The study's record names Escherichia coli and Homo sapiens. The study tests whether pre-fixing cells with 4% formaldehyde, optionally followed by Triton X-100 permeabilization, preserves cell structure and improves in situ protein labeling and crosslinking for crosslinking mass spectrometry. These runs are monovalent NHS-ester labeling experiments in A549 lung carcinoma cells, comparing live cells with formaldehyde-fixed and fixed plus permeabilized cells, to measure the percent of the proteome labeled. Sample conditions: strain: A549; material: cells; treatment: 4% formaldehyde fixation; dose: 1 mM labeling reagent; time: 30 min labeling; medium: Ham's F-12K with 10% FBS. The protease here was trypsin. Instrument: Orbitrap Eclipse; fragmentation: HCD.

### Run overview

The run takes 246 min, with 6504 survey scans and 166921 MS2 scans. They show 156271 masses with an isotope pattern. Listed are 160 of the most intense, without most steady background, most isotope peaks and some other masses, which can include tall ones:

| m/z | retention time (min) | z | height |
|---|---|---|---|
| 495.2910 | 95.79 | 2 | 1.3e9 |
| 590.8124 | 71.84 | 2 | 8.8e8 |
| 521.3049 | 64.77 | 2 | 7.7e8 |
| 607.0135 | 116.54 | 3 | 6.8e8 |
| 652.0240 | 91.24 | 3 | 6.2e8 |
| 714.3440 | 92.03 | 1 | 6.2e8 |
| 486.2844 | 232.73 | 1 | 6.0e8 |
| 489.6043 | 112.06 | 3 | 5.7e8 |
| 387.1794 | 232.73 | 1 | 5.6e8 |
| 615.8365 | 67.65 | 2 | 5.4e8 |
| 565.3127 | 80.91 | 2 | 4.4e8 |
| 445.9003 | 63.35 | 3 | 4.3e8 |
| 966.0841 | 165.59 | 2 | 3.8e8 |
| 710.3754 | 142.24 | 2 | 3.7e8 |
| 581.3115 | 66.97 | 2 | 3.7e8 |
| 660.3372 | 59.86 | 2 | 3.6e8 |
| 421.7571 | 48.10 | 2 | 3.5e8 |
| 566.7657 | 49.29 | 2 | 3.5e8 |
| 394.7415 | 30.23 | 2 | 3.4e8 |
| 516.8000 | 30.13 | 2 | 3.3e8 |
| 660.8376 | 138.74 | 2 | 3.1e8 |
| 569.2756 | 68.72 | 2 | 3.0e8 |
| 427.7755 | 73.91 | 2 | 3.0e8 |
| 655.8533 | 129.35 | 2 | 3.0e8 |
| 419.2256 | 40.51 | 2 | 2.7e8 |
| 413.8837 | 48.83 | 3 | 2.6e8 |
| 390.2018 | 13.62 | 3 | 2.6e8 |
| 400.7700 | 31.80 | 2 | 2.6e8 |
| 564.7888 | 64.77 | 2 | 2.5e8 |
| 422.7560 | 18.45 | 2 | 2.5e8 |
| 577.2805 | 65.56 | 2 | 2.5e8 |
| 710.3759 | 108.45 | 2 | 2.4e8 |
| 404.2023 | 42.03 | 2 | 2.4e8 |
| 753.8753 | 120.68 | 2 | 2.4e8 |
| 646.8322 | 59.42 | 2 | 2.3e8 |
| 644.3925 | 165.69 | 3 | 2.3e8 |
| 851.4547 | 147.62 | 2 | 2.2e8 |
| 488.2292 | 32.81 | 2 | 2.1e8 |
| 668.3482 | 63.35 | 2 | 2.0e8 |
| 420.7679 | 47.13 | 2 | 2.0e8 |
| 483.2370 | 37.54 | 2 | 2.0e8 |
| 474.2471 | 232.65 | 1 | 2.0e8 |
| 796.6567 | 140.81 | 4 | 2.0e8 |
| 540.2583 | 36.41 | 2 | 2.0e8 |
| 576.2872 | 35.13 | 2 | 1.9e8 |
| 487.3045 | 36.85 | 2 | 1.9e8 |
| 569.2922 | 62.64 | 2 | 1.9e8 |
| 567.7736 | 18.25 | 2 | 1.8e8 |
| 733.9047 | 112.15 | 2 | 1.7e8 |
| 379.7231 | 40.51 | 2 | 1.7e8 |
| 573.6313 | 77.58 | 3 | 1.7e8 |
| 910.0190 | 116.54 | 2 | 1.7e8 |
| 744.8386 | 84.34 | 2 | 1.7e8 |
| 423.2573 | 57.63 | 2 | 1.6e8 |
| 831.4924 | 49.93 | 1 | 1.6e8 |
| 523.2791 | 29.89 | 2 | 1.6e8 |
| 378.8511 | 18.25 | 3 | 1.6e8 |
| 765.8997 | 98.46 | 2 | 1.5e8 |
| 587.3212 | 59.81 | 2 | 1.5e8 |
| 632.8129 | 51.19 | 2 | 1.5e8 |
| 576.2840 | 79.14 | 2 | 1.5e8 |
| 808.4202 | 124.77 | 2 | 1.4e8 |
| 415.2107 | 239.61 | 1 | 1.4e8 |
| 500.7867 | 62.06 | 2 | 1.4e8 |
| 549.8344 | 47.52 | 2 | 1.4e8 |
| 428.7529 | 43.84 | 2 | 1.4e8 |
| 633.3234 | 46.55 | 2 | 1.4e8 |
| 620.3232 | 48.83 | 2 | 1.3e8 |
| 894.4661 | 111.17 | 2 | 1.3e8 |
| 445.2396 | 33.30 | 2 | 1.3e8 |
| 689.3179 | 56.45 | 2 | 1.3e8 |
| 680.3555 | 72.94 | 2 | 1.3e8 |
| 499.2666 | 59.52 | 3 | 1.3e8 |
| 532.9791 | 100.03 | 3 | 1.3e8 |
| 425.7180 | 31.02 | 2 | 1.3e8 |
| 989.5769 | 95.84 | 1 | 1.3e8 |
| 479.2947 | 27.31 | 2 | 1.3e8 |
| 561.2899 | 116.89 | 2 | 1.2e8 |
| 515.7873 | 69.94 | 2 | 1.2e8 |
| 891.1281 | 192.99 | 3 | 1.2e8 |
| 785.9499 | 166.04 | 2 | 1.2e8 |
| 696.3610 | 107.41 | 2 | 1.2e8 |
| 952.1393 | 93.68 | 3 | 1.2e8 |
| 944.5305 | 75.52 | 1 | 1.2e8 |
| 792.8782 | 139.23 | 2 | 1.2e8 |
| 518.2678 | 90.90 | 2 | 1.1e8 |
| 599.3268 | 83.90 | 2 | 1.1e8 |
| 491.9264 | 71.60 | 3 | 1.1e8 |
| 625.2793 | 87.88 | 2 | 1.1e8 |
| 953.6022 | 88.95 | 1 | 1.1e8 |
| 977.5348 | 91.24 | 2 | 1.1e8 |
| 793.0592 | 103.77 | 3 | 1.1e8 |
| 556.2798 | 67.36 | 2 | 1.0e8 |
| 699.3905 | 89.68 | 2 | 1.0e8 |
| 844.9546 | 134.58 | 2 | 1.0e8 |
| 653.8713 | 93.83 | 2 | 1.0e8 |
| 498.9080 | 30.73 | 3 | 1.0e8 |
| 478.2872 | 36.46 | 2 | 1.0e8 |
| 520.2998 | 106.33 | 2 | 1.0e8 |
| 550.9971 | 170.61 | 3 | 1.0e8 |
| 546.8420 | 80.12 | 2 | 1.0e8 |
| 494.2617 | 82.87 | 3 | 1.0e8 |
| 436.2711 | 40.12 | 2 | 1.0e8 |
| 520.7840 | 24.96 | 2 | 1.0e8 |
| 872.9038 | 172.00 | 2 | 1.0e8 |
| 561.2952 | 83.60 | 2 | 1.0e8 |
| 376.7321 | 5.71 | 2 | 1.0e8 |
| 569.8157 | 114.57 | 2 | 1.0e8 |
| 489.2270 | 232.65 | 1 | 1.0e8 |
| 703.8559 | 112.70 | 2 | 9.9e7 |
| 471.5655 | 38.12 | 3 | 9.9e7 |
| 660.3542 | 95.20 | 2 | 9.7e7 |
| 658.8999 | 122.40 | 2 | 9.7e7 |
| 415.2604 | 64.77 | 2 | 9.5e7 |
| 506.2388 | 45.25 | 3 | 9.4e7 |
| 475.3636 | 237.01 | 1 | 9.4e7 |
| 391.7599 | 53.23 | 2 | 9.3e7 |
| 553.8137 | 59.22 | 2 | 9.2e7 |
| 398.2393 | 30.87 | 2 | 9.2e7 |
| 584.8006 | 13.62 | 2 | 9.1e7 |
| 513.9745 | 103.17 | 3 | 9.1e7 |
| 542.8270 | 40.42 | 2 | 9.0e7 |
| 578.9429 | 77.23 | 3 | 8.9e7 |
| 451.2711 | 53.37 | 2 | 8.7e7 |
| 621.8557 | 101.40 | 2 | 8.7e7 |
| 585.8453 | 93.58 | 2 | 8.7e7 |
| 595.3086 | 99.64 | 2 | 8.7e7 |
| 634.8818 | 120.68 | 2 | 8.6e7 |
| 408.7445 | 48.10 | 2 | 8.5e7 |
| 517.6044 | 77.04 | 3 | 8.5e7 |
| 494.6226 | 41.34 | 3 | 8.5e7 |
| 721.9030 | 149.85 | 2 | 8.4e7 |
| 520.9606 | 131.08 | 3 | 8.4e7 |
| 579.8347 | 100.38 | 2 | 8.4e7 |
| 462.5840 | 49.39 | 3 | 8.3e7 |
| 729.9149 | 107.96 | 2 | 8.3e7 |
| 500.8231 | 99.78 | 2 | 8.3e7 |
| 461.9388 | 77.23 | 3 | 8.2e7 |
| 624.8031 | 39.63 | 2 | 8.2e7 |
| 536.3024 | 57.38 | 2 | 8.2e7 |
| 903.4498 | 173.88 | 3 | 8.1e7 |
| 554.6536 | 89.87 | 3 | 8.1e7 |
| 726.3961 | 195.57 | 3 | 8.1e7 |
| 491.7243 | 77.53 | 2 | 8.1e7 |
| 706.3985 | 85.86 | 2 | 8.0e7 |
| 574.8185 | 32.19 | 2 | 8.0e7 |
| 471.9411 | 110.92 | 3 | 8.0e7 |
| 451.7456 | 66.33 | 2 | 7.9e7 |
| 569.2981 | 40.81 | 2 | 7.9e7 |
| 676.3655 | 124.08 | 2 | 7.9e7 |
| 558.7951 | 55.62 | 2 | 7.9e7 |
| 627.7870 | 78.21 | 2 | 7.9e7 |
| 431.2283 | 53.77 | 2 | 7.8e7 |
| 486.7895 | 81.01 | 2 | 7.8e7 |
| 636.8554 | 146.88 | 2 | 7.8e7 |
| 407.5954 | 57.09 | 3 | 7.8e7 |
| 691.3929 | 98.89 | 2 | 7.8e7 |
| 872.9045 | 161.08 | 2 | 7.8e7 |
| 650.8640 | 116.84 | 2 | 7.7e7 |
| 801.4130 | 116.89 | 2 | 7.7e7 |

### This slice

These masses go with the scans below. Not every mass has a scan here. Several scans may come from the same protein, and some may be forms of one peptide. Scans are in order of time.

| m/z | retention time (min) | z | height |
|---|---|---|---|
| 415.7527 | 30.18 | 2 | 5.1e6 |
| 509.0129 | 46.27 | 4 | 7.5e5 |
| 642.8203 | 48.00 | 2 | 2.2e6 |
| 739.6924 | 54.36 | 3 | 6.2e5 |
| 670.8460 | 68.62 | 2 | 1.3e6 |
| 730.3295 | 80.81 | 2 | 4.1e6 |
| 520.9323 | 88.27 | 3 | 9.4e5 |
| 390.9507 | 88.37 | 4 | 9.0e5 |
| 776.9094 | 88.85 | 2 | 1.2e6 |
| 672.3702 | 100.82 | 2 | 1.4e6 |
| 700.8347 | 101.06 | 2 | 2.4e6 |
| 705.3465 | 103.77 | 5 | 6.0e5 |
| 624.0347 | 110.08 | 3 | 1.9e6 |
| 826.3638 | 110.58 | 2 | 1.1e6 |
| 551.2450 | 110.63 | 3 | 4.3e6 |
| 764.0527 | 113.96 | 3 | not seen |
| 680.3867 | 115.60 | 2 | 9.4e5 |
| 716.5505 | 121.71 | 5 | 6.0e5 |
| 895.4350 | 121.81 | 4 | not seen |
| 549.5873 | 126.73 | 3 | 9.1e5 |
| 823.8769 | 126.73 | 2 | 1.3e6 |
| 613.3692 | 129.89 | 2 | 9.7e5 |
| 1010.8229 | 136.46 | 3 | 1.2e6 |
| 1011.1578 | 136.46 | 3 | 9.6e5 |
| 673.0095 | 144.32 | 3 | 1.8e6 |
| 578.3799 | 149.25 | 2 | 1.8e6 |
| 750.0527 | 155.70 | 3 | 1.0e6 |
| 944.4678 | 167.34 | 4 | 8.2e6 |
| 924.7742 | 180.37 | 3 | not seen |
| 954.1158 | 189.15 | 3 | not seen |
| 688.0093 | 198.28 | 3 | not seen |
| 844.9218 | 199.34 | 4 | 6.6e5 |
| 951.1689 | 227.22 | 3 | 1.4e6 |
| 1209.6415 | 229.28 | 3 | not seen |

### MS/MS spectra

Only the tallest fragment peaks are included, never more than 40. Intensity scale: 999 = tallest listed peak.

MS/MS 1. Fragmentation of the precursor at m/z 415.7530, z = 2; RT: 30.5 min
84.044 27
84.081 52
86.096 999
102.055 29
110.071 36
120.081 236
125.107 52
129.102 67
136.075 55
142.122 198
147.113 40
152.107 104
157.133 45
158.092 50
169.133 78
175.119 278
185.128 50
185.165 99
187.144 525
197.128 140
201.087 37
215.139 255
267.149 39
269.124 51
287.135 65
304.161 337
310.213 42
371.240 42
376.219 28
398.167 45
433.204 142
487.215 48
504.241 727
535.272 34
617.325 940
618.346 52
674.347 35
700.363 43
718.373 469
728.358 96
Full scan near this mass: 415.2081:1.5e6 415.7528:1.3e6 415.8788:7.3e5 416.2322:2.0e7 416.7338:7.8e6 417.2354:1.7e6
Fragment ions: 147.113 y1 +K | 376.219 y3 +TQ | 618.346 y5 +EL | 129.102 y1-H2O | 185.165 a2 | 84.044 imm E-H2O | 84.081 imm K-NH3 | 86.096 imm L/I | 102.055 imm E
Shortlist:
#1 LVELTQK 0.25

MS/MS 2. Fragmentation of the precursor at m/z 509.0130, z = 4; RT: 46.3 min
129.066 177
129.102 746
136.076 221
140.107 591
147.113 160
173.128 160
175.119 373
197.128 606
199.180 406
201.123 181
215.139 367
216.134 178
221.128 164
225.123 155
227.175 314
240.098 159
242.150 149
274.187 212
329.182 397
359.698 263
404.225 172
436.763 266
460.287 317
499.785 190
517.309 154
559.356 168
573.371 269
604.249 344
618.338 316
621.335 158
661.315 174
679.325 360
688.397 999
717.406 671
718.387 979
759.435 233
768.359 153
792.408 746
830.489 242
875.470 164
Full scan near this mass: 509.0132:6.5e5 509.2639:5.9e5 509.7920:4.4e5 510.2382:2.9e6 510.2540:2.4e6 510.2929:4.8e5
Fragment ions: 175.119 y1 +R | 274.187 y2 +V | 621.335 y5 +FAE | 718.387 y6 +P | 359.698 y6++ | 225.123 b2-H2O | 215.139 a2
Shortlist:
#1 EIENQKTDAASKPFAEVR 0.60

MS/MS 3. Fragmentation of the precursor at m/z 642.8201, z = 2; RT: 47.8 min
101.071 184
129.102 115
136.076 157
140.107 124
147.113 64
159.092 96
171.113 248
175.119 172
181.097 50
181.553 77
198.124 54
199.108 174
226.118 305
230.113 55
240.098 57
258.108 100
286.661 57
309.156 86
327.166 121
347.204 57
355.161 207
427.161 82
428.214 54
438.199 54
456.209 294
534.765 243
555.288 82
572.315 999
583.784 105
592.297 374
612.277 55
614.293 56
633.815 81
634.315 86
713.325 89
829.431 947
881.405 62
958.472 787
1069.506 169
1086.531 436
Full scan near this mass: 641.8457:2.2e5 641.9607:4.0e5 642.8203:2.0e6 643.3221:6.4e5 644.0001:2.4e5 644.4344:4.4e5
Fragment ions: 175.119 y1 +R | 347.204 y3 +TA | 572.315 y5 +PQ | 286.661 y5++ | 829.431 y7 +WA | 958.472 y8 +E | 1086.531 y9 +Q | 592.297 y10++ +P | 199.108 b2 +TP | 327.166 b3 +Q | 456.209 b4 +E | 713.325 b6 +WA | 555.288 y5-NH3 | 1069.506 y9-NH3 | 534.765 y9-H2O++ | 583.784 y10-NH3++ | 181.097 b2-H2O | 309.156 b3-H2O | 438.199 b4-H2O | 171.113 a2 | 428.214 a4 | 633.815 parent-H2O++ | 198.124 internal-PQ-CO | 226.118 internal-PQ | 230.113 internal-QT | 240.098 internal-QE-H2O | 258.108 internal-QE | 355.161 internal-PQE | 612.277 internal-PQEWA | 101.071 imm Q | 159.092 imm W | 634.315 parent-H2O++ M+1
Shortlist:
#1 TPQEWAPQTAR 0.99

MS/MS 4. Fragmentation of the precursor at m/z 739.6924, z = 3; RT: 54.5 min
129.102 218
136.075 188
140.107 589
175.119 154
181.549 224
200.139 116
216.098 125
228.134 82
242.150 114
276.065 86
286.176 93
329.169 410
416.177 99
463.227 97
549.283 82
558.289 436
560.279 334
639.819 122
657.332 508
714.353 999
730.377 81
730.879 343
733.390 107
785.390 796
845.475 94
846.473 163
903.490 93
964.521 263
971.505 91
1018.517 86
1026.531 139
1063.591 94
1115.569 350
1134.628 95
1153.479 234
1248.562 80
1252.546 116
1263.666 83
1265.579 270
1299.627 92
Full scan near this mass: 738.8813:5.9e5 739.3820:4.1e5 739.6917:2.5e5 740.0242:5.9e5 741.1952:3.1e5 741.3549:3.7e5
Fragment ions: 175.119 y1 +R | 463.227 y5 | 560.279 y6 +P | 657.332 y7 +P | 329.169 y7++ | 714.353 y8 +G | 785.390 y9 +A | 1026.531 y11 +GK[Propionyl] | 1299.627 y14 +SGE | 286.176 b2 +K[Propionyl]T | 1248.562 b12 | 216.098 internal-QS | 242.150 internal-GK[Propionyl]
Shortlist:
#1 K[Propionyl]TTQSGQMSGEGK[Propionyl]AGPPGGSSR 0.25
#2 [Propionyl]-KTTQSGQMSGEGK[Propionyl]AGPPGGSSR 0.10
The peaks do not settle the modification site.

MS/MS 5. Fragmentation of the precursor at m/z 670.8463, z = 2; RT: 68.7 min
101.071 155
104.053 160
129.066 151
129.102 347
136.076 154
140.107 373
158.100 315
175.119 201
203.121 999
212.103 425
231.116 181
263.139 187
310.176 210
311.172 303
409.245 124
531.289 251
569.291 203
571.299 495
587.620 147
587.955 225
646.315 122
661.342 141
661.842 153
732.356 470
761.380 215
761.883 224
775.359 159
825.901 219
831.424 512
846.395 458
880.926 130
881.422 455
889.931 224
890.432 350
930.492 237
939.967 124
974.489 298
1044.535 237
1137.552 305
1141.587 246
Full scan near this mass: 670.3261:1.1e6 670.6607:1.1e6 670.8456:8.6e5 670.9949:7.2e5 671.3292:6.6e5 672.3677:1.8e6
Fragment ions: 569.291 y5 | 732.356 y6 +Y | 831.424 y7 +V | 930.492 y8 +V | 1044.535 y9 +N | 1141.587 y10 +P | 571.299 y10++ | 129.066 b2 +GA | 1137.552 b11 | 129.102 y1-H2O | 101.071 a2 | 661.842 parent-H2O++ | 311.172 internal-PNV | 136.076 imm Y
Shortlist:
#1 GAAPNVVYTYTGK 0.99

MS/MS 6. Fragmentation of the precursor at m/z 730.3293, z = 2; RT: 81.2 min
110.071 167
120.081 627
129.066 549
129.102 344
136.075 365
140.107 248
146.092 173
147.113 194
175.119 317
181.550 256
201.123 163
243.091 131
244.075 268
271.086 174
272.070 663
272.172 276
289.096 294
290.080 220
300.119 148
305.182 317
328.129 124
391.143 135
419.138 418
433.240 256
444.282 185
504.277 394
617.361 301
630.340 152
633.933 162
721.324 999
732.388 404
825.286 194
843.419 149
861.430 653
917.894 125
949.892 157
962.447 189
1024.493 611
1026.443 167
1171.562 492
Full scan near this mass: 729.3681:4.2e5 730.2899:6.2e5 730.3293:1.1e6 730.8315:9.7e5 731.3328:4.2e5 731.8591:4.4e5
Fragment ions: 147.113 y1 +K | 305.182 y3 +GT | 433.240 y4 +Q | 504.277 y5 +A | 617.361 y6 +I | 732.388 y7 +D | 861.430 y8 +E | 1024.493 y9 +Y | 1171.562 y10 +F | 289.096 b2 +QC[Carbamidomethyl] | 129.102 y1-H2O | 843.419 y8-H2O | 271.086 b2-H2O | 272.070 b2-NH3 | 419.138 b3-NH3 | 825.286 b6-H2O | 721.324 parent-H2O++ | 120.081 imm F | 136.075 imm Y
Shortlist:
#1 QC[Carbamidomethyl]FYEDIAQGTK 0.99

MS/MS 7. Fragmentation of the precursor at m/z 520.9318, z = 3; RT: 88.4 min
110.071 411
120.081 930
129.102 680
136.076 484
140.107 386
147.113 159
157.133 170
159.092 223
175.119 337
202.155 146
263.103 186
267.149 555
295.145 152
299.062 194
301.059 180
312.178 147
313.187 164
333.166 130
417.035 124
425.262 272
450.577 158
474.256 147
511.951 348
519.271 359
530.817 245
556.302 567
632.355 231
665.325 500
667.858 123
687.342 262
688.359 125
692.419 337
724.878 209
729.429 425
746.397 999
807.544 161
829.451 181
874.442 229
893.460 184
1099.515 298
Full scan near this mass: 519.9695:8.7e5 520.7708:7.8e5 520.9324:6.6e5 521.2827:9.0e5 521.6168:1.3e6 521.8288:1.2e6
Fragment ions: 175.119 y1 +R | 312.178 y2 +H | 425.262 y3 +I | 556.302 y4 +M | 687.342 y5 +M | 1099.515 y8 +PEW | 688.359 b6 | 874.442 b7 +W | 110.071 imm H | 136.076 imm Y | 159.092 imm W
Shortlist:
#1 YGIKPEWMMIHR 0.99

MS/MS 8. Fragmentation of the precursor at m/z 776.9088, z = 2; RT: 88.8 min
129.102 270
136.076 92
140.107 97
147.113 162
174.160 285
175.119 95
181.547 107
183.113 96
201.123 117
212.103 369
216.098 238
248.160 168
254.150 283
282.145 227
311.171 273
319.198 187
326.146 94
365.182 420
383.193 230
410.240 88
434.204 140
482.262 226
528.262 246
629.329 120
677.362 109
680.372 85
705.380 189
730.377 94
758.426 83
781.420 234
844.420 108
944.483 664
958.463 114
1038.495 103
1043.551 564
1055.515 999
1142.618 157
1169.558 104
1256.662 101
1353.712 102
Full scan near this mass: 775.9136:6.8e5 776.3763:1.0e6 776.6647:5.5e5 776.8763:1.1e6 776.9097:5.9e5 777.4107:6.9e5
Against scan 5, this peptide measures about 212.12 Da heavier. Shifted by that mass: scan 5's y5 to 781.420 (y6 here), y6 to 944.483 (y7 here), y7 to 1043.551 (y8 here), y8 to 1142.618 (y9 here), y9 to 1256.662 (y10 here).
Fragment ions: 175.119 y1 +R | 680.372 y5 | 781.420 y6 +T | 944.483 y7 +Y | 1043.551 y8 +V | 1142.618 y9 +V | 1256.662 y10 +N | 1353.712 y11 +P | 677.362 y11++ | 311.171 internal-PNV | 410.240 internal-PNVV | 136.076 imm Y
Shortlist:
#1 GAAPNVVYTYTGK[Propionyl]R 0.90

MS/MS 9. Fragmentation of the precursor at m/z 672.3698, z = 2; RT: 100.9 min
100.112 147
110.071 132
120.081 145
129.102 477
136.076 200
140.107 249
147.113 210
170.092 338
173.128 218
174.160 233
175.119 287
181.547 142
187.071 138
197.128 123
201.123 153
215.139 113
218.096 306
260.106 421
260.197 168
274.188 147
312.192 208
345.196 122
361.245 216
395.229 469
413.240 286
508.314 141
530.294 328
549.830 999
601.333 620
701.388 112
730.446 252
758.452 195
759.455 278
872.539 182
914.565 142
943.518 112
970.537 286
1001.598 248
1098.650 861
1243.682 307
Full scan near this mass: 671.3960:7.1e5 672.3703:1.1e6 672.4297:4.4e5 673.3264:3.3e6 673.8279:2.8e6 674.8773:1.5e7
Fragment ions: 175.119 y1 +R | 274.188 y2 +V | 730.446 y6 | 914.565 y7 +K[Propionyl] | 1001.598 y8 +S | 1098.650 y9 +P | 549.830 y9++ | 218.096 a2
Shortlist:
#1 NMPSK[Propionyl]TELIVR 0.90

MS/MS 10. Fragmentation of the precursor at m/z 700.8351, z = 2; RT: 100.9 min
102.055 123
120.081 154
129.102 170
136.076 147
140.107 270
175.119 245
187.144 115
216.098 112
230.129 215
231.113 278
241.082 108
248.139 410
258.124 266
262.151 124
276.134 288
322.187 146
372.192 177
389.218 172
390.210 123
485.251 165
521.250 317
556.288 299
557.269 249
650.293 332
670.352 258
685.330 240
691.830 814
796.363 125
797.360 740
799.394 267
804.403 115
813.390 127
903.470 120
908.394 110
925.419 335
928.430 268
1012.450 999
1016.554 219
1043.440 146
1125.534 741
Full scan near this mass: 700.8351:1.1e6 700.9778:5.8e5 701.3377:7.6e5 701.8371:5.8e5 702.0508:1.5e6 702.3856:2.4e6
Fragment ions: 175.119 y1 +R | 262.151 y2 +S | 390.210 y3 +Q | 521.250 y4 +M | 650.293 y5 +E | 797.360 y6 +F | 925.419 y7 +Q | 1012.450 y8 +S | 1125.534 y9 +L | 276.134 b2 +QF | 389.218 b3 +L | 908.394 y7-NH3 | 258.124 b2-H2O | 372.192 b3-NH3 | 248.139 a2 | 691.830 parent-H2O++ | 216.098 internal-SQ | 102.055 imm E | 120.081 imm F
Shortlist:
#1 QFLSQFEMQSR 0.99
Further peaks fit a co-eluting peptide: GIRDDIEEEDDQEAYFR [z=3] - 322.187 y2 | 485.251 y3 | 556.288 y4 | 557.269 b5 | 670.352 b6 | 685.330 y5 | 799.394 b7 | 813.390 y6 | 1043.440 y8

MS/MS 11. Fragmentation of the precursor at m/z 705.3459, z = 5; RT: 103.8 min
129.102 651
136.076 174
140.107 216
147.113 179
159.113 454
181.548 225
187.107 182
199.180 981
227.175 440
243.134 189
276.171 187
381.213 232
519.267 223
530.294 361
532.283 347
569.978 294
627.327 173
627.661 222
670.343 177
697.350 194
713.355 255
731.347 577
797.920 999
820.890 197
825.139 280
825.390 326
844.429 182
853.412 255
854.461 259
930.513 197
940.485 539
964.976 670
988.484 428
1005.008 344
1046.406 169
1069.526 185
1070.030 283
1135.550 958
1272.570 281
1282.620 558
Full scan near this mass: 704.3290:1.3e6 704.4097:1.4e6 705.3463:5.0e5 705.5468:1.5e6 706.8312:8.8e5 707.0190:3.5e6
Fragment ions: 147.113 y1 +K | 381.213 y3 +FS | 797.920 y14++ | 532.283 y14+++ | 854.461 y15++ +L | 569.978 y15+++ | 940.485 y17++ +GD | 627.327 y17+++ | 1005.008 y18++ +E | 1069.526 y19++ +E | 713.355 y19+++ | 227.175 b2 +LL | 1272.570 b10 | 129.102 y1-H2O | 199.180 a2 | 243.134 internal-LE | 627.661 y17+++ M+1 | 1070.030 y19++ M+1
Shortlist:
#1 LLEQWEKDDDIEEGDLPEHKRPSAPVDFSK 0.90

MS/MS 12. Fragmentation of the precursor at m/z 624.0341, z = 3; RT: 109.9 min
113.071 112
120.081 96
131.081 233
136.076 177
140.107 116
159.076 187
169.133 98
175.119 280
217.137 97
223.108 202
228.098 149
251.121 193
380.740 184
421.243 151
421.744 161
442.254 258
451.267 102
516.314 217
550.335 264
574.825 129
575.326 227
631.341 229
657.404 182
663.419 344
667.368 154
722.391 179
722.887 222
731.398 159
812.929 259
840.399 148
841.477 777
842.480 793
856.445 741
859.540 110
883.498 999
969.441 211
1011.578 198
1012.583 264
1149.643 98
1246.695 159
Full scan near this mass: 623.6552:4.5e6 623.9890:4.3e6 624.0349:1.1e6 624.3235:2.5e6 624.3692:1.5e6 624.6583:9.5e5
Fragment ions: 175.119 y1 +R | 657.404 y5 | 883.498 y7 +PE | 442.254 y7++ | 451.267 b4 | 550.335 b5 +V | 663.419 b6 +L | 380.740 b7++ +P | 859.540 b8 +V
Shortlist:
#1 ISHLVLPVQPENALK[Propionyl]R 0.90

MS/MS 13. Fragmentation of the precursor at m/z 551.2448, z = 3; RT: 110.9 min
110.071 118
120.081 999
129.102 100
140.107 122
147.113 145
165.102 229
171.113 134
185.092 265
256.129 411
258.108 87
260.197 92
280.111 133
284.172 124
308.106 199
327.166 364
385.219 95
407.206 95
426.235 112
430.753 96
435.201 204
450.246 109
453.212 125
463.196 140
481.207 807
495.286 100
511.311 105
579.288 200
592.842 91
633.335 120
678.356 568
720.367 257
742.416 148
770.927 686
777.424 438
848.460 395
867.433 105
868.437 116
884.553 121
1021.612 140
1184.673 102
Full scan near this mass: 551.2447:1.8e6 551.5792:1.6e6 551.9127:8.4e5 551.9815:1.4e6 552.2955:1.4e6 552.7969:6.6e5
Fragment ions: 147.113 y1 +K | 284.172 y2 +H | 385.219 y3 +T | 633.335 y5 +TF | 720.367 y6 +S | 867.433 y7 +F | 308.106 b2 +FC[Carbamidomethyl] | 129.102 y1-H2O | 280.111 a2 | 110.071 imm H | 120.081 imm F | 868.437 y7 M+1
Shortlist:
#1 FC[Carbamidomethyl]FSNEFSTFTHK 0.99

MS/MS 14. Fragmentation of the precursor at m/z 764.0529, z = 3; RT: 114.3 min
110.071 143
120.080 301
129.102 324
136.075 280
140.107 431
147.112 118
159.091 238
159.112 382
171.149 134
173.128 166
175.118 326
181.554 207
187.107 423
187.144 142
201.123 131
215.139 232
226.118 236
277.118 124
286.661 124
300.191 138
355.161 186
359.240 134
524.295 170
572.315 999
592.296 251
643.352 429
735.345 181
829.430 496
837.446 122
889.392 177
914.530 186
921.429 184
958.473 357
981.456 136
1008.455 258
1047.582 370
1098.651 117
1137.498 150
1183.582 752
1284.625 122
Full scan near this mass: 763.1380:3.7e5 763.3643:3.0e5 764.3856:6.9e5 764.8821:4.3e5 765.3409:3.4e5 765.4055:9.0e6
Fragment ions: 175.118 y1 +R | 572.315 y5 | 286.661 y5++ | 643.352 y6 +A | 829.430 y7 +W | 958.473 y8 +E | 1183.582 y10 +PQ | 592.296 y10++ | 1284.625 y11 +T | 187.107 b2 +SV | 300.191 b3 +L | 159.112 a2 | 173.128 internal-LS-CO | 201.123 internal-LS | 226.118 internal-PQ | 355.161 internal-PQE | 136.075 imm Y | 159.091 imm W
Shortlist:
#1 SVLSSGYQK[Propionyl]TPQEWAPQTAR 0.40

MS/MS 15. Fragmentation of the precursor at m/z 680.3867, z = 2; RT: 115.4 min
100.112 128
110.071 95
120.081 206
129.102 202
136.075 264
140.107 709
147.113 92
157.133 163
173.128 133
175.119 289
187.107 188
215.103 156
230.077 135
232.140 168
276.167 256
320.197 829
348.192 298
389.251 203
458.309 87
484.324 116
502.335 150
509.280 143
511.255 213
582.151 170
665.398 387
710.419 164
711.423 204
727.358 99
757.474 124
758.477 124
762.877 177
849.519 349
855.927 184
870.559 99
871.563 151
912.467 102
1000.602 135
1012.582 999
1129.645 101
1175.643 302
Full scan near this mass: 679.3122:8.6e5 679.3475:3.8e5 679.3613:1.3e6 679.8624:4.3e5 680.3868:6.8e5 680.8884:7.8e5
Fragment ions: 175.119 y1 +R | 276.167 y2 +T | 389.251 y3 +L | 502.335 y4 +I | 665.398 y5 +Y | 849.519 y6 +K[Propionyl] | 1012.582 y7 +Y | 1175.643 y8 +Y | 348.192 b2 +K[Propionyl]Y | 511.255 b3 +Y | 484.324 y4-H2O | 157.133 a1 | 320.197 a2 | 136.075 imm Y
Shortlist:
#1 K[Propionyl]YYK[Propionyl]YILTR 0.85
#2 [Propionyl]-KYYK[Propionyl]YILTR 0.05
The peaks do not settle the modification site.

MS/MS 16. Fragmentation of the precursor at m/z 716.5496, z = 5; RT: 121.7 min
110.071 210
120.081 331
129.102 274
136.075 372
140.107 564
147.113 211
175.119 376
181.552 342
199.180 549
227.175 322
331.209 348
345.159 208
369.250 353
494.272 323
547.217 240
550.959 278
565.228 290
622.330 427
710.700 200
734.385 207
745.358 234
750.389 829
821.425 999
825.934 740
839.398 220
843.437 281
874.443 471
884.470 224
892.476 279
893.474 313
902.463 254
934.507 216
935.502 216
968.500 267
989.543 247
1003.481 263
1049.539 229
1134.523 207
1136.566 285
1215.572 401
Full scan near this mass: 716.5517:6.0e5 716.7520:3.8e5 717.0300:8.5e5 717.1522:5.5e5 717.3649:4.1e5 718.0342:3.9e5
Fragment ions: 147.113 y1 +K | 825.934 y14++ | 550.959 y14+++ | 968.500 y17++ +GDL | 227.175 b2 +LL | 129.102 y1-H2O | 199.180 a2 | 110.071 imm H | 120.081 imm F
Shortlist:
#1 LLEQWEKDDDIEEGDLPEHK[Propionyl]RPSAPVDFSK 0.30

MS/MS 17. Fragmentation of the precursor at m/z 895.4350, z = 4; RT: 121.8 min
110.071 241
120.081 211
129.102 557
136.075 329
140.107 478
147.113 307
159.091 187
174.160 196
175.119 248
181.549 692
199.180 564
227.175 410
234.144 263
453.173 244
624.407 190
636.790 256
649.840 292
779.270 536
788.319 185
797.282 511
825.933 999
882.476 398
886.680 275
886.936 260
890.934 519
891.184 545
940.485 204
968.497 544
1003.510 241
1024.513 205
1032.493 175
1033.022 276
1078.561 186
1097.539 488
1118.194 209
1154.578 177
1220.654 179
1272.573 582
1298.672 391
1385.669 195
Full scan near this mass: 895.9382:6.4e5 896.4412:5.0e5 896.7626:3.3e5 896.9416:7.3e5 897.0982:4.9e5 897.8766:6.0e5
Fragment ions: none made
Shortlist: unassigned

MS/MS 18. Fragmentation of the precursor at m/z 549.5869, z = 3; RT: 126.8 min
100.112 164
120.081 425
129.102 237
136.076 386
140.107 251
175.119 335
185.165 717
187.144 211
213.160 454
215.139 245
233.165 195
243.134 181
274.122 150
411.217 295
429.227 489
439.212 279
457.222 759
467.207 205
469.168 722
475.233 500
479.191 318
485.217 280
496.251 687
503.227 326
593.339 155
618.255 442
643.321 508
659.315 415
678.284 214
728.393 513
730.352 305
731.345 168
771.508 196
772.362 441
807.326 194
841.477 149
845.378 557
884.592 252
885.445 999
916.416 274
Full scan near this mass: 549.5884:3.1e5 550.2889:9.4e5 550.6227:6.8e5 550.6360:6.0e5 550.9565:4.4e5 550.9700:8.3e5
Fragment ions: 175.119 y1 +R | 496.251 y4 +SSF | 659.315 y5 +Y | 730.352 y6 +A | 845.378 y7 +D | 916.416 y8 +A | 274.122 b2 +C[Carbamidomethyl]L | 618.255 b5 +SEQ | 731.345 b6 +I | 120.081 imm F | 136.076 imm Y
Shortlist:
#1 C[Carbamidomethyl]LSEQIADAYSSFR 0.99

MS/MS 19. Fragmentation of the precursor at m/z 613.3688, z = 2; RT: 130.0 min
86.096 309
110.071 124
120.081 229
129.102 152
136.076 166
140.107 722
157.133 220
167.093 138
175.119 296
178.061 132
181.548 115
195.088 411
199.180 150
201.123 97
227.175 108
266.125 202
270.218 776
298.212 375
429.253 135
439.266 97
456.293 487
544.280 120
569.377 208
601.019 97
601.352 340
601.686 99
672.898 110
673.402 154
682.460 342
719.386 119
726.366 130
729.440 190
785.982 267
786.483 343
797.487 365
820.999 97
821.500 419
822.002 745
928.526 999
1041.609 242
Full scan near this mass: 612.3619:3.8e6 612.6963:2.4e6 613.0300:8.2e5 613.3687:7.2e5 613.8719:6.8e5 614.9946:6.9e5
Fragment ions: 175.119 y1 +R | 456.293 y3 +PK[Propionyl] | 569.377 y4 +L | 682.460 y5 +L | 797.487 y6 +D | 928.526 y7 +M | 1041.609 y8 +L | 298.212 b2 +K[Propionyl]L | 429.253 b3 +M | 544.280 b4 +D | 439.266 y3-NH3 | 157.133 a1 | 270.218 a2 | 199.180 internal-LL-CO | 227.175 internal-LL | 86.096 imm L/I
Shortlist:
#1 K[Propionyl]LMDLLPK[Propionyl]R 0.90

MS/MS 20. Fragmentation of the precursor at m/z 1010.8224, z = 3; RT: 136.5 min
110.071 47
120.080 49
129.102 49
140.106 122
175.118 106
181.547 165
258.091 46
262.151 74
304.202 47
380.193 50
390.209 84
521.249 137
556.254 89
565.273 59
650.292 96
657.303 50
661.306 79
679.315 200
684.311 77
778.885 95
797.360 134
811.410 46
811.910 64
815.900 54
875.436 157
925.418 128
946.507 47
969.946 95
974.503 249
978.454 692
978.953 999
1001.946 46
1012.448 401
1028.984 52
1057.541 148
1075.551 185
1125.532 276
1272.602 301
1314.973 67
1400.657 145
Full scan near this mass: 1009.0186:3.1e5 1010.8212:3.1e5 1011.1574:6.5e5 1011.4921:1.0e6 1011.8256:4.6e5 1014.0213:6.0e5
Relative to scan 10, this peptide measures about 1629.79 Da heavier. Recurring here: scan 10's y2, y3, y4, y5, y6, y7, y8 and y9.
Fragment ions: 175.118 y1 +R | 262.151 y2 +S | 390.209 y3 +Q | 521.249 y4 +M | 650.292 y5 +E | 797.360 y6 +F | 925.418 y7 +Q | 1012.448 y8 +S | 1125.532 y9 +L | 1272.602 y10 +F | 1400.657 y11 +Q | 978.454 y15++ | 1028.984 y16++ +T | 380.193 b3 +ELH | 565.273 b5 +GQ | 679.315 b6 +N | 875.436 b8 +PV | 974.503 b9 +V | 1075.551 b10 +T | 815.900 b14++ | 969.946 y15-NH3++ | 661.306 b6-H2O | 1057.541 b10-H2O | 946.507 a9 | 258.091 internal-PC[Carbamidomethyl] | 556.254 internal-PC[Carbamidomethyl]NK[Propionyl] | 684.311 internal-PC[Carbamidomethyl]NK[Propionyl]Q | 110.071 imm H | 120.080 imm F | 978.953 y15++ M+1
Shortlist:
#1 ELHGQNPVVTPC[Carbamidomethyl]NK[Propionyl]QFLSQFEMQSR 0.90

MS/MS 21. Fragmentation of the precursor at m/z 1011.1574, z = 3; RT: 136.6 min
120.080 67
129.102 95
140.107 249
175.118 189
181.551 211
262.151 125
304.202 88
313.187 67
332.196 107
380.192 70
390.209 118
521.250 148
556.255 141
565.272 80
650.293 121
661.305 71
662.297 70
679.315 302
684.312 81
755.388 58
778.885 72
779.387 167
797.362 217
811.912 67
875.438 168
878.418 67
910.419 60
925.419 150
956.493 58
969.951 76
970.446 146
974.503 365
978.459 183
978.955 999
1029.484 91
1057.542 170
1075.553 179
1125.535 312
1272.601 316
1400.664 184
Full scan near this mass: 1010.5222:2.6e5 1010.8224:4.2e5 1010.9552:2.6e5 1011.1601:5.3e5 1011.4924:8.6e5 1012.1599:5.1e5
Fragment ions: 175.118 y1 +R | 262.151 y2 +S | 390.209 y3 +Q | 521.250 y4 +M | 650.293 y5 +E | 797.362 y6 +F | 925.419 y7 +Q | 1125.535 y9 +LS | 1272.601 y10 +F | 1400.664 y11 +Q | 978.459 y15++ | 380.192 b3 +ELH | 565.272 b5 +GQ | 679.315 b6 +N | 875.438 b8 +PV | 974.503 b9 +V | 1075.553 b10 +T | 969.951 y15-NH3++ | 661.305 b6-H2O | 956.493 b9-H2O | 1057.542 b10-H2O | 313.187 internal-K[Propionyl]Q | 556.255 internal-PC[Carbamidomethyl]NK[Propionyl] | 684.312 internal-PC[Carbamidomethyl]NK[Propionyl]Q | 120.080 imm F | 970.446 y15-NH3++ M+1 | 978.955 y15++ M+1
Shortlist:
#1 ELHGQNPVVTPC[Carbamidomethyl]NK[Propionyl]QFLSQFEMQSR picked at isotope +1 0.90

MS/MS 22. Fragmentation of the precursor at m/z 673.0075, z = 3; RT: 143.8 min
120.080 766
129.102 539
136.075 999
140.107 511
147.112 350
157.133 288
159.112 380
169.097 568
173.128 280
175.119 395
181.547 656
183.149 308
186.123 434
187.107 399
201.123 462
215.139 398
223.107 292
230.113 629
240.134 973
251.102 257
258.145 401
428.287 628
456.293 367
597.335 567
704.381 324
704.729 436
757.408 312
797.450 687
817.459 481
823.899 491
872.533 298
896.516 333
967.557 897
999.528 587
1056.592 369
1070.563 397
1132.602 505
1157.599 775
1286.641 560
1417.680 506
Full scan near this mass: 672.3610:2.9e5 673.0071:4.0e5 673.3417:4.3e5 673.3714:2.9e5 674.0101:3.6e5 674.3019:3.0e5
Fragment ions: 147.112 y1 +K | 597.335 y5 | 797.450 y7 +SI | 896.516 y8 +V | 999.528 y9 +C | 1070.563 y10 +A | 1157.599 y11 +S | 1286.641 y12 +E | 1417.680 y13 +M | 823.899 y15++ +TQ | 187.107 b2 +VS | 258.145 b3 +A | 129.102 y1-H2O | 169.097 b2-H2O | 240.134 b3-H2O | 159.112 a2 | 173.128 internal-SI-CO | 201.123 internal-SI | 215.139 internal-LT | 230.113 internal-TQ
Shortlist:
#1 VSALTQMESACVSIHEALK 0.99

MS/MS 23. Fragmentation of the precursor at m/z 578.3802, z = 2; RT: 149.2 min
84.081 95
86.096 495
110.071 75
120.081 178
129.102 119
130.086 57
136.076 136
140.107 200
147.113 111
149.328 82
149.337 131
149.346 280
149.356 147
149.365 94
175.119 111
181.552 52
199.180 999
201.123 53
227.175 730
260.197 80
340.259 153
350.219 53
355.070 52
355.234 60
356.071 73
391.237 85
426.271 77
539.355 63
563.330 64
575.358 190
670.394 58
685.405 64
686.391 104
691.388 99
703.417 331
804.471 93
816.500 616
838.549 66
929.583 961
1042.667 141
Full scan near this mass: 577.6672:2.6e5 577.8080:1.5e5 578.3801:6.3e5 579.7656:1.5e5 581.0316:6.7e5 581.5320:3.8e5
Fragment ions: 147.113 y1 +K | 260.197 y2 +L | 391.237 y3 +M | 575.358 y4 +K[Propionyl] | 703.417 y5 +Q | 816.500 y6 +L | 929.583 y7 +L | 1042.667 y8 +L | 227.175 b2 +LL | 340.259 b3 +L | 129.102 y1-H2O | 130.086 y1-NH3 | 686.391 y5-NH3 | 199.180 a2 | 355.234 internal-LLQ | 426.271 internal-LQK[Propionyl] | 539.355 internal-LLQK[Propionyl] | 84.081 imm K-NH3 | 86.096 imm L/I
Shortlist:
#1 LLLLQK[Propionyl]MLK 0.90

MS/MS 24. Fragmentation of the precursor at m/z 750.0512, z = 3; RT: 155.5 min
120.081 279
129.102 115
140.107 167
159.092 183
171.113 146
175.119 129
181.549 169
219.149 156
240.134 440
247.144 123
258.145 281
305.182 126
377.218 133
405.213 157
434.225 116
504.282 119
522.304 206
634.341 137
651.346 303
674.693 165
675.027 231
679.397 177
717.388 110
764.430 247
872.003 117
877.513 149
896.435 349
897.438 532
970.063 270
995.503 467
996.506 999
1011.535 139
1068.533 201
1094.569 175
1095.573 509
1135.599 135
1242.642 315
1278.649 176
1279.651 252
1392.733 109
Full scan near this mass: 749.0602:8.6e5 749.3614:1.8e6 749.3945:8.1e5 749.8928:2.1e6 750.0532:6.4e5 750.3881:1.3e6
Fragment ions: 175.119 y1 +R | 522.304 y4 +ALY | 651.346 y5 +E | 764.430 y6 +L | 877.513 y7 +L | 1278.649 y11 | 171.113 b2 +LG | 258.145 b3 +S | 405.213 b4 +F | 240.134 b3-H2O | 377.218 a4 | 120.081 imm F | 1279.651 y11 M+1
Shortlist:
#1 LGSFESVHLGSPC[Carbamidomethyl]LLEALYR 0.90
Further peaks fit a co-eluting peptide: GSIFVVFDSIESAK [z=2] - 305.182 y3 | 434.225 y4 | 504.282 b5 | 634.341 y6 | 896.435 y8 | 995.503 y9 | 1094.569 y10

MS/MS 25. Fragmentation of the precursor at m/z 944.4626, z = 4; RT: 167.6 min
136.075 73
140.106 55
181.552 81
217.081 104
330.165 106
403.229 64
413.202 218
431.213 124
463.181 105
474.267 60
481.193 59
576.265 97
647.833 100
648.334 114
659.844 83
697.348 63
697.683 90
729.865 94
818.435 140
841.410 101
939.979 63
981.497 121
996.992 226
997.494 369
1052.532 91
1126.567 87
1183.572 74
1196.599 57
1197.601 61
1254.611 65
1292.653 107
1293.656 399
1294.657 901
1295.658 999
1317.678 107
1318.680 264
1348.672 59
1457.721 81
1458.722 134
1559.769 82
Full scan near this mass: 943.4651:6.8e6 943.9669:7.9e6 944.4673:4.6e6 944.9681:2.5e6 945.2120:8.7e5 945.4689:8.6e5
Fragment ions: 403.229 y4 | 474.267 y5 +A | 818.435 y9 | 981.497 y10 +Y | 1052.532 y11 +A | 1183.572 y12 +M | 1254.611 y13 +A | 996.992 b21++ | 1457.721 b16-H2O | 136.075 imm Y | 997.494 b21++ M+1 | 1458.722 b16-H2O M+1
Shortlist:
#1 APGGLSYPAASPTPHAAFLADPVSNMAMAYGSSLAAQGK 0.60

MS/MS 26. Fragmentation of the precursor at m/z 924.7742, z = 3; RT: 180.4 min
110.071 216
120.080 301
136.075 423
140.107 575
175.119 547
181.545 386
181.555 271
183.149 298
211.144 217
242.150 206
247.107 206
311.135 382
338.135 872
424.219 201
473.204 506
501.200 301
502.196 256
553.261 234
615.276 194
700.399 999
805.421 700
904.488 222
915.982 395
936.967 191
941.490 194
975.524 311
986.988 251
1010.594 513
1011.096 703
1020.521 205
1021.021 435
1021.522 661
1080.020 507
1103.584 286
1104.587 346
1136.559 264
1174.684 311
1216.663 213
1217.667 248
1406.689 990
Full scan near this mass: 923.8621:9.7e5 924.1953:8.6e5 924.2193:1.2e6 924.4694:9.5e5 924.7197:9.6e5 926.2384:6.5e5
Fragment ions: 175.119 y1 +R | 1406.689 y11 | 986.988 y17++ | 1080.020 y19++ +DA | 1136.559 y20++ +L | 338.135 b3 +[Gln->pyro-Glu]-QPE | 501.200 b4 +Y | 473.204 a4 | 110.071 imm H | 136.075 imm Y
Shortlist:
#1 [Gln->pyro-Glu]-QPEYLDATGGTLHPYQMEGLNWLR 0.90
Further peaks fit a co-eluting peptide: QGFGELLQAVPLADSFR [z=2] - 805.421 y7 | 904.488 y8 | 975.524 y9 | 1103.584 y10 | 1216.663 y11

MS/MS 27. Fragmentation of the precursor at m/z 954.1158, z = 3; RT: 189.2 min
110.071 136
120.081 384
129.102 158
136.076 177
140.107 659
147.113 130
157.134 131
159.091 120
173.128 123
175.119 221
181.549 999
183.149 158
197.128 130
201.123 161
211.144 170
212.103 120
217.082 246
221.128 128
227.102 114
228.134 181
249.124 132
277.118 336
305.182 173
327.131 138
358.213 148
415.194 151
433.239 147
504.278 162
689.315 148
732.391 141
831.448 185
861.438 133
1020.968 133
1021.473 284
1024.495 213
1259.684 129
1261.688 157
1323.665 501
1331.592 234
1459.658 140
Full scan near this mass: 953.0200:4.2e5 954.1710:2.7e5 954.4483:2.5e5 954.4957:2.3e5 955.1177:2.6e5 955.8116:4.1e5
Fragment ions: 147.113 y1 +K | 305.182 y3 +GT | 433.239 y4 +Q | 504.278 y5 +A | 732.391 y7 +DI | 861.438 y8 +E | 1024.495 y9 +Y | 1331.592 y11 +C[Carbamidomethyl]F | 1459.658 y12 +Q | 1020.968 y17++ | 217.082 b2 +SE | 129.102 y1-H2O | 689.315 b6-H2O | 327.131 internal-PDN | 120.081 imm F | 136.076 imm Y | 1021.473 y17++ M+1
Shortlist:
#1 SEITFELPDNAK[Propionyl]QC[Carbamidomethyl]FYEDIAQGTK 0.40

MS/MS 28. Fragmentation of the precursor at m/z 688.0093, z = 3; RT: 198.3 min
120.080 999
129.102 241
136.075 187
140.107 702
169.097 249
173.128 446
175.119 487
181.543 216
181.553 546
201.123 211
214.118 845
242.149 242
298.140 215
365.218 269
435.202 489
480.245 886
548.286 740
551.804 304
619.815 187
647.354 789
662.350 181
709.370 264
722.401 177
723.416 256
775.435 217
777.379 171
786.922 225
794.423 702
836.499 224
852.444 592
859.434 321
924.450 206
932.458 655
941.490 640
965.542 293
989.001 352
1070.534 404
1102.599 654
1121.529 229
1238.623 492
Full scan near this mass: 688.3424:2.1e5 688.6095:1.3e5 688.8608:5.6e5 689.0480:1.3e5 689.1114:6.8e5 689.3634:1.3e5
Fragment ions: 175.119 y1 +R | 435.202 y3 +ME | 548.286 y4 +L | 647.354 y5 +V | 794.423 y6 +F | 941.490 y7 +F | 1070.534 y8 +E | 1238.623 y10 +PA | 619.815 y10++ | 859.434 y15++ | 214.118 b2 +VN | 709.370 b7 | 1121.529 b11 | 169.097 internal-PA | 298.140 internal-PAE | 365.218 internal-PPAV | 480.245 internal-PPAVD | 120.080 imm F
Shortlist:
#1 VNMPPAVDPAEFFVLMER 0.99

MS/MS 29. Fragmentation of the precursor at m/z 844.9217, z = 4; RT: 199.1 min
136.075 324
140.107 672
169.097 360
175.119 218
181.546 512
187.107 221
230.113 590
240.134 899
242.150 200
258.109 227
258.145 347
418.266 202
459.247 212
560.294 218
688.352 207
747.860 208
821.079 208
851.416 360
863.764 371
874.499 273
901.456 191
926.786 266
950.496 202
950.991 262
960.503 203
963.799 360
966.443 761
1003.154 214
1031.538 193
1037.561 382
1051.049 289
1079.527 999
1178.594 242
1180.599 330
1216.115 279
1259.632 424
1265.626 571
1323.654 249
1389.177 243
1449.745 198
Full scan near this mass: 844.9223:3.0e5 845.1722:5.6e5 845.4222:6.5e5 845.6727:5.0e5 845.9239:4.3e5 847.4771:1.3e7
Fragment ions: 175.119 y1 +R | 459.247 y3 +HF | 560.294 y4 +T | 688.352 y5 +Q | 851.416 y6 +Y | 966.443 y7 +D | 1079.527 y8 +I | 1178.594 y9 +V | 1265.626 y10 +S | 1449.745 y11 +K[Propionyl] | 950.496 y15++ | 1323.654 y22++ | 1389.177 y23++ +M | 187.107 b2 +VS | 258.145 b3 +A | 169.097 b2-H2O | 240.134 b3-H2O | 230.113 internal-TQ | 136.075 imm Y | 950.991 y15++ M+1
Shortlist:
#1 VSALTQMESAC[Carbamidomethyl]VSIHEALK[Propionyl]SVIDYQTHFR 0.90

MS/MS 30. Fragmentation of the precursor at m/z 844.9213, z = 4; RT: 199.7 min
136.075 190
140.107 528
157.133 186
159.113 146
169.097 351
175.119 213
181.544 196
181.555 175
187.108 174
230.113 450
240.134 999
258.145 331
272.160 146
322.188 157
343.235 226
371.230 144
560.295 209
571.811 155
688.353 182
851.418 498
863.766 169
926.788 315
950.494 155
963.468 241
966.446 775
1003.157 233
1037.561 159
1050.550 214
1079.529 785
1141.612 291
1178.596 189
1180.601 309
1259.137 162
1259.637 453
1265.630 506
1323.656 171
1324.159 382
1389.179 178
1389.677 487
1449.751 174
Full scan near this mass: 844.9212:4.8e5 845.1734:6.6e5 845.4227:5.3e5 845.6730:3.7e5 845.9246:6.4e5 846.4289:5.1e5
Same precursor as scan 29. The peaks in common include scan 29's y7, y8, y9, y10, y11, y15++, y22++ and y23++.
Fragment ions: 175.119 y1 +R | 322.188 y2 +F | 560.295 y4 +TH | 688.353 y5 +Q | 851.418 y6 +Y | 966.446 y7 +D | 1079.529 y8 +I | 1178.596 y9 +V | 1265.630 y10 +S | 1449.751 y11 +K[Propionyl] | 950.494 y15++ | 1050.550 y17++ +SI | 1259.137 y21++ | 1323.656 y22++ +E | 1389.179 y23++ +M | 187.108 b2 +VS | 258.145 b3 +A | 371.230 b4 +L | 169.097 b2-H2O | 240.134 b3-H2O | 159.113 a2 | 343.235 a4 | 230.113 internal-TQ | 272.160 internal-K[Propionyl]S | 136.075 imm Y | 1259.637 y21++ M+1 | 1324.159 y22++ M+1 | 1389.677 y23++ M+1
Shortlist:
#1 VSALTQMESAC[Carbamidomethyl]VSIHEALK[Propionyl]SVIDYQTHFR 0.90

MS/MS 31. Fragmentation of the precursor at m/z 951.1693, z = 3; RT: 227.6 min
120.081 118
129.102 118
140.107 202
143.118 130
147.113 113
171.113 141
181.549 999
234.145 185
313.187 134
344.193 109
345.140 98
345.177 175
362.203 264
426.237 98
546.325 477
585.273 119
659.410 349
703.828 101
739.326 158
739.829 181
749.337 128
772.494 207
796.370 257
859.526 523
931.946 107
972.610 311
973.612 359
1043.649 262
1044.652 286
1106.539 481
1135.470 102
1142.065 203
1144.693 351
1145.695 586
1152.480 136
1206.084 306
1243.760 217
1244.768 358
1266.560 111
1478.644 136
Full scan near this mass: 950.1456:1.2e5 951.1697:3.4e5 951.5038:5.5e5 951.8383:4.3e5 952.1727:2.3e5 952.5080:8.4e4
Fragment ions: 147.113 y1 +K | 234.145 y2 +S | 362.203 y3 +Q | 546.325 y4 +K[Propionyl] | 659.410 y5 +I | 772.494 y6 +L | 859.526 y7 +S | 972.610 y8 +I | 1043.649 y9 +A | 1144.693 y10 +T | 1243.760 y11 +V | 171.113 b2 +AV | 1152.480 b13 | 129.102 y1-H2O | 344.193 y3-H2O | 345.177 y3-NH3 | 143.118 a2 | 313.187 internal-K[Propionyl]Q | 345.140 internal-DASA | 973.612 y8 M+1 | 1044.652 y9 M+1
Shortlist:
#1 AVSDASAGDYGSAIETLVTAISLIK[Propionyl]QSK 0.40

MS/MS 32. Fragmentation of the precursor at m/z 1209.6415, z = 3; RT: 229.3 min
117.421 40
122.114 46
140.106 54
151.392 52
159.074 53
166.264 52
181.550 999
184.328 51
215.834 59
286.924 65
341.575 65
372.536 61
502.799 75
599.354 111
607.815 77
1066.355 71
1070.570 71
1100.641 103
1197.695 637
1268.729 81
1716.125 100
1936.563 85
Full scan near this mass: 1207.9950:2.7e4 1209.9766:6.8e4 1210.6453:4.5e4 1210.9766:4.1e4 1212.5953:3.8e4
Fragment ions: 1100.641 y10 | 1197.695 y11 +P | 599.354 y11++ | 1268.729 y12 +A
Shortlist:
#1 GSSGASVAAAAAAAVAVVESMVTATEVAPPPPPVEVPIR 0.60

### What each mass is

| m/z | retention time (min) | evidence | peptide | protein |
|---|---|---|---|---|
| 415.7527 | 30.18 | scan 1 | LVELTQK (only a guess) | LRPPRC (or a close relative), if the peptide is right |
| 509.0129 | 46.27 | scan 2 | EIENQKTDAASKPFAEVR (uncertain) | PPIG, if the peptide is right |
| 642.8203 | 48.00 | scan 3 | TPQEWAPQTAR | TOR1AIP1 |
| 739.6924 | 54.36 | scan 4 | K[Propionyl]TTQSGQMSGEGK[Propionyl]AGPPGGSSR (only a guess) | CPSF6, if the peptide is right |
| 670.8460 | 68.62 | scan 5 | GAAPNVVYTYTGK | CPSF6 |
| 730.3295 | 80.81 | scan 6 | QC[Carbamidomethyl]FYEDIAQGTK | TMED7 (or a close relative) |
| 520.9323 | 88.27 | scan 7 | YGIKPEWMMIHR | CHD4 (or a close relative) |
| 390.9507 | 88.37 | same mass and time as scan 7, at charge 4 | YGIKPEWMMIHR | CHD4 (or a close relative) |
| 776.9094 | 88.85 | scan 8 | GAAPNVVYTYTGK[Propionyl]R | CPSF6 |
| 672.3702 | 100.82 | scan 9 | NMPSK[Propionyl]TELIVR | CHD4 |
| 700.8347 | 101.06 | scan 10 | QFLSQFEMQSR | CPSF6 |
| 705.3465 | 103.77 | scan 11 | LLEQWEKDDDIEEGDLPEHKRPSAPVDFSK | MESD |
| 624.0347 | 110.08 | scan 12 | ISHLVLPVQPENALK[Propionyl]R | TOR1AIP1 |
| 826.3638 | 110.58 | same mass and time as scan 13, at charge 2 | FC[Carbamidomethyl]FSNEFSTFTHK | TMED7 (or a close relative) |
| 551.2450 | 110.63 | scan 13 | FC[Carbamidomethyl]FSNEFSTFTHK | TMED7 (or a close relative) |
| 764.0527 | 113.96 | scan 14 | SVLSSGYQK[Propionyl]TPQEWAPQTAR (only a guess) | TOR1AIP1, if the peptide is right |
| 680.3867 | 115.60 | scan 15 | K[Propionyl]YYK[Propionyl]YILTR (site uncertain) | CHD4 (or a close relative) |
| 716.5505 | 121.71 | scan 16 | LLEQWEKDDDIEEGDLPEHK[Propionyl]RPSAPVDFSK (only a guess) | MESD, if the peptide is right |
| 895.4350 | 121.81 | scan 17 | unassigned | - |
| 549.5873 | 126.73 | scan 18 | C[Carbamidomethyl]LSEQIADAYSSFR | TOR1AIP1 |
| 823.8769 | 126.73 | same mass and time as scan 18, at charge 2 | C[Carbamidomethyl]LSEQIADAYSSFR | TOR1AIP1 |
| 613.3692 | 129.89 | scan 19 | K[Propionyl]LMDLLPK[Propionyl]R | CPSF6 |
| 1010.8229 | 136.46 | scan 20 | ELHGQNPVVTPC[Carbamidomethyl]NK[Propionyl]QFLSQFEMQSR | CPSF6 |
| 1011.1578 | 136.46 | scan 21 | ELHGQNPVVTPC[Carbamidomethyl]NK[Propionyl]QFLSQFEMQSR picked at isotope +1 | CPSF6 |
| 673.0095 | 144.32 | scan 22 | VSALTQMESACVSIHEALK | TMED7 (or a close relative) |
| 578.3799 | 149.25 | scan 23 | LLLLQK[Propionyl]MLK | CHD4 |
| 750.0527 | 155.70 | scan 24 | LGSFESVHLGSPC[Carbamidomethyl]LLEALYR | CYP24A1 |
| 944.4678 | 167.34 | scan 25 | APGGLSYPAASPTPHAAFLADPVSNMAMAYGSSLAAQGK (uncertain) | YIF1B, if the peptide is right |
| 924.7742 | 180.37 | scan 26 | [Gln->pyro-Glu]-QPEYLDATGGTLHPYQMEGLNWLR | CHD4 |
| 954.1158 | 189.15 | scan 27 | SEITFELPDNAK[Propionyl]QC[Carbamidomethyl]FYEDIAQGTK (only a guess) | TMED7 (or a close relative), if the peptide is right |
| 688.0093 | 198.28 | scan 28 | VNMPPAVDPAEFFVLMER | MRPS26 |
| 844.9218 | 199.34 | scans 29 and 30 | VSALTQMESAC[Carbamidomethyl]VSIHEALK[Propionyl]SVIDYQTHFR | TMED7 (or a close relative) |
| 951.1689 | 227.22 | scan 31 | AVSDASAGDYGSAIETLVTAISLIK[Propionyl]QSK (only a guess) | CPSF6, if the peptide is right |
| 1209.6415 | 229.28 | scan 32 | GSSGASVAAAAAAAVAVVESMVTATEVAPPPPPVEVPIR (uncertain) | CHD4, if the peptide is right |

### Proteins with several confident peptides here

- Scans 3, 12 and 18: 3 peptides of Torsin-1A-interacting protein 1 (TOR1AIP1, Q5JTV8). These scans cover residues 286-296, 424-437 and 564-579 of its 583 residues. Scan 14 may belong here too.
- Scans 5, 8, 10, 19, 20 and 21: 5 peptides of Cleavage and polyadenylation specificity factor subunit 6 (CPSF6, Q16630). These scans cover residues 67-80 and 139-172 of its 551 residues. Scans 4 and 31 may belong here too.
- Scans 6, 13, 22, 29 and 30: 4 peptides of Transmembrane emp24 domain-containing protein 7 (TMED7, Q9Y3B3). These scans cover residues 47-58, 108-120 and 141-169 of its 224 residues. Each could also come from a close relative. Scan 27 may belong here too.
- Scans 7, 9, 15, 23 and 26: 5 peptides of Chromodomain-helicase-DNA-binding protein 4 (CHD4, Q14839). These scans cover residues 615-626, 715-738, 965-975, 984-992 and 1052-1060 of its 1912 residues. 2 of the peptides could also come from a close relative. Scan 32 may belong here too.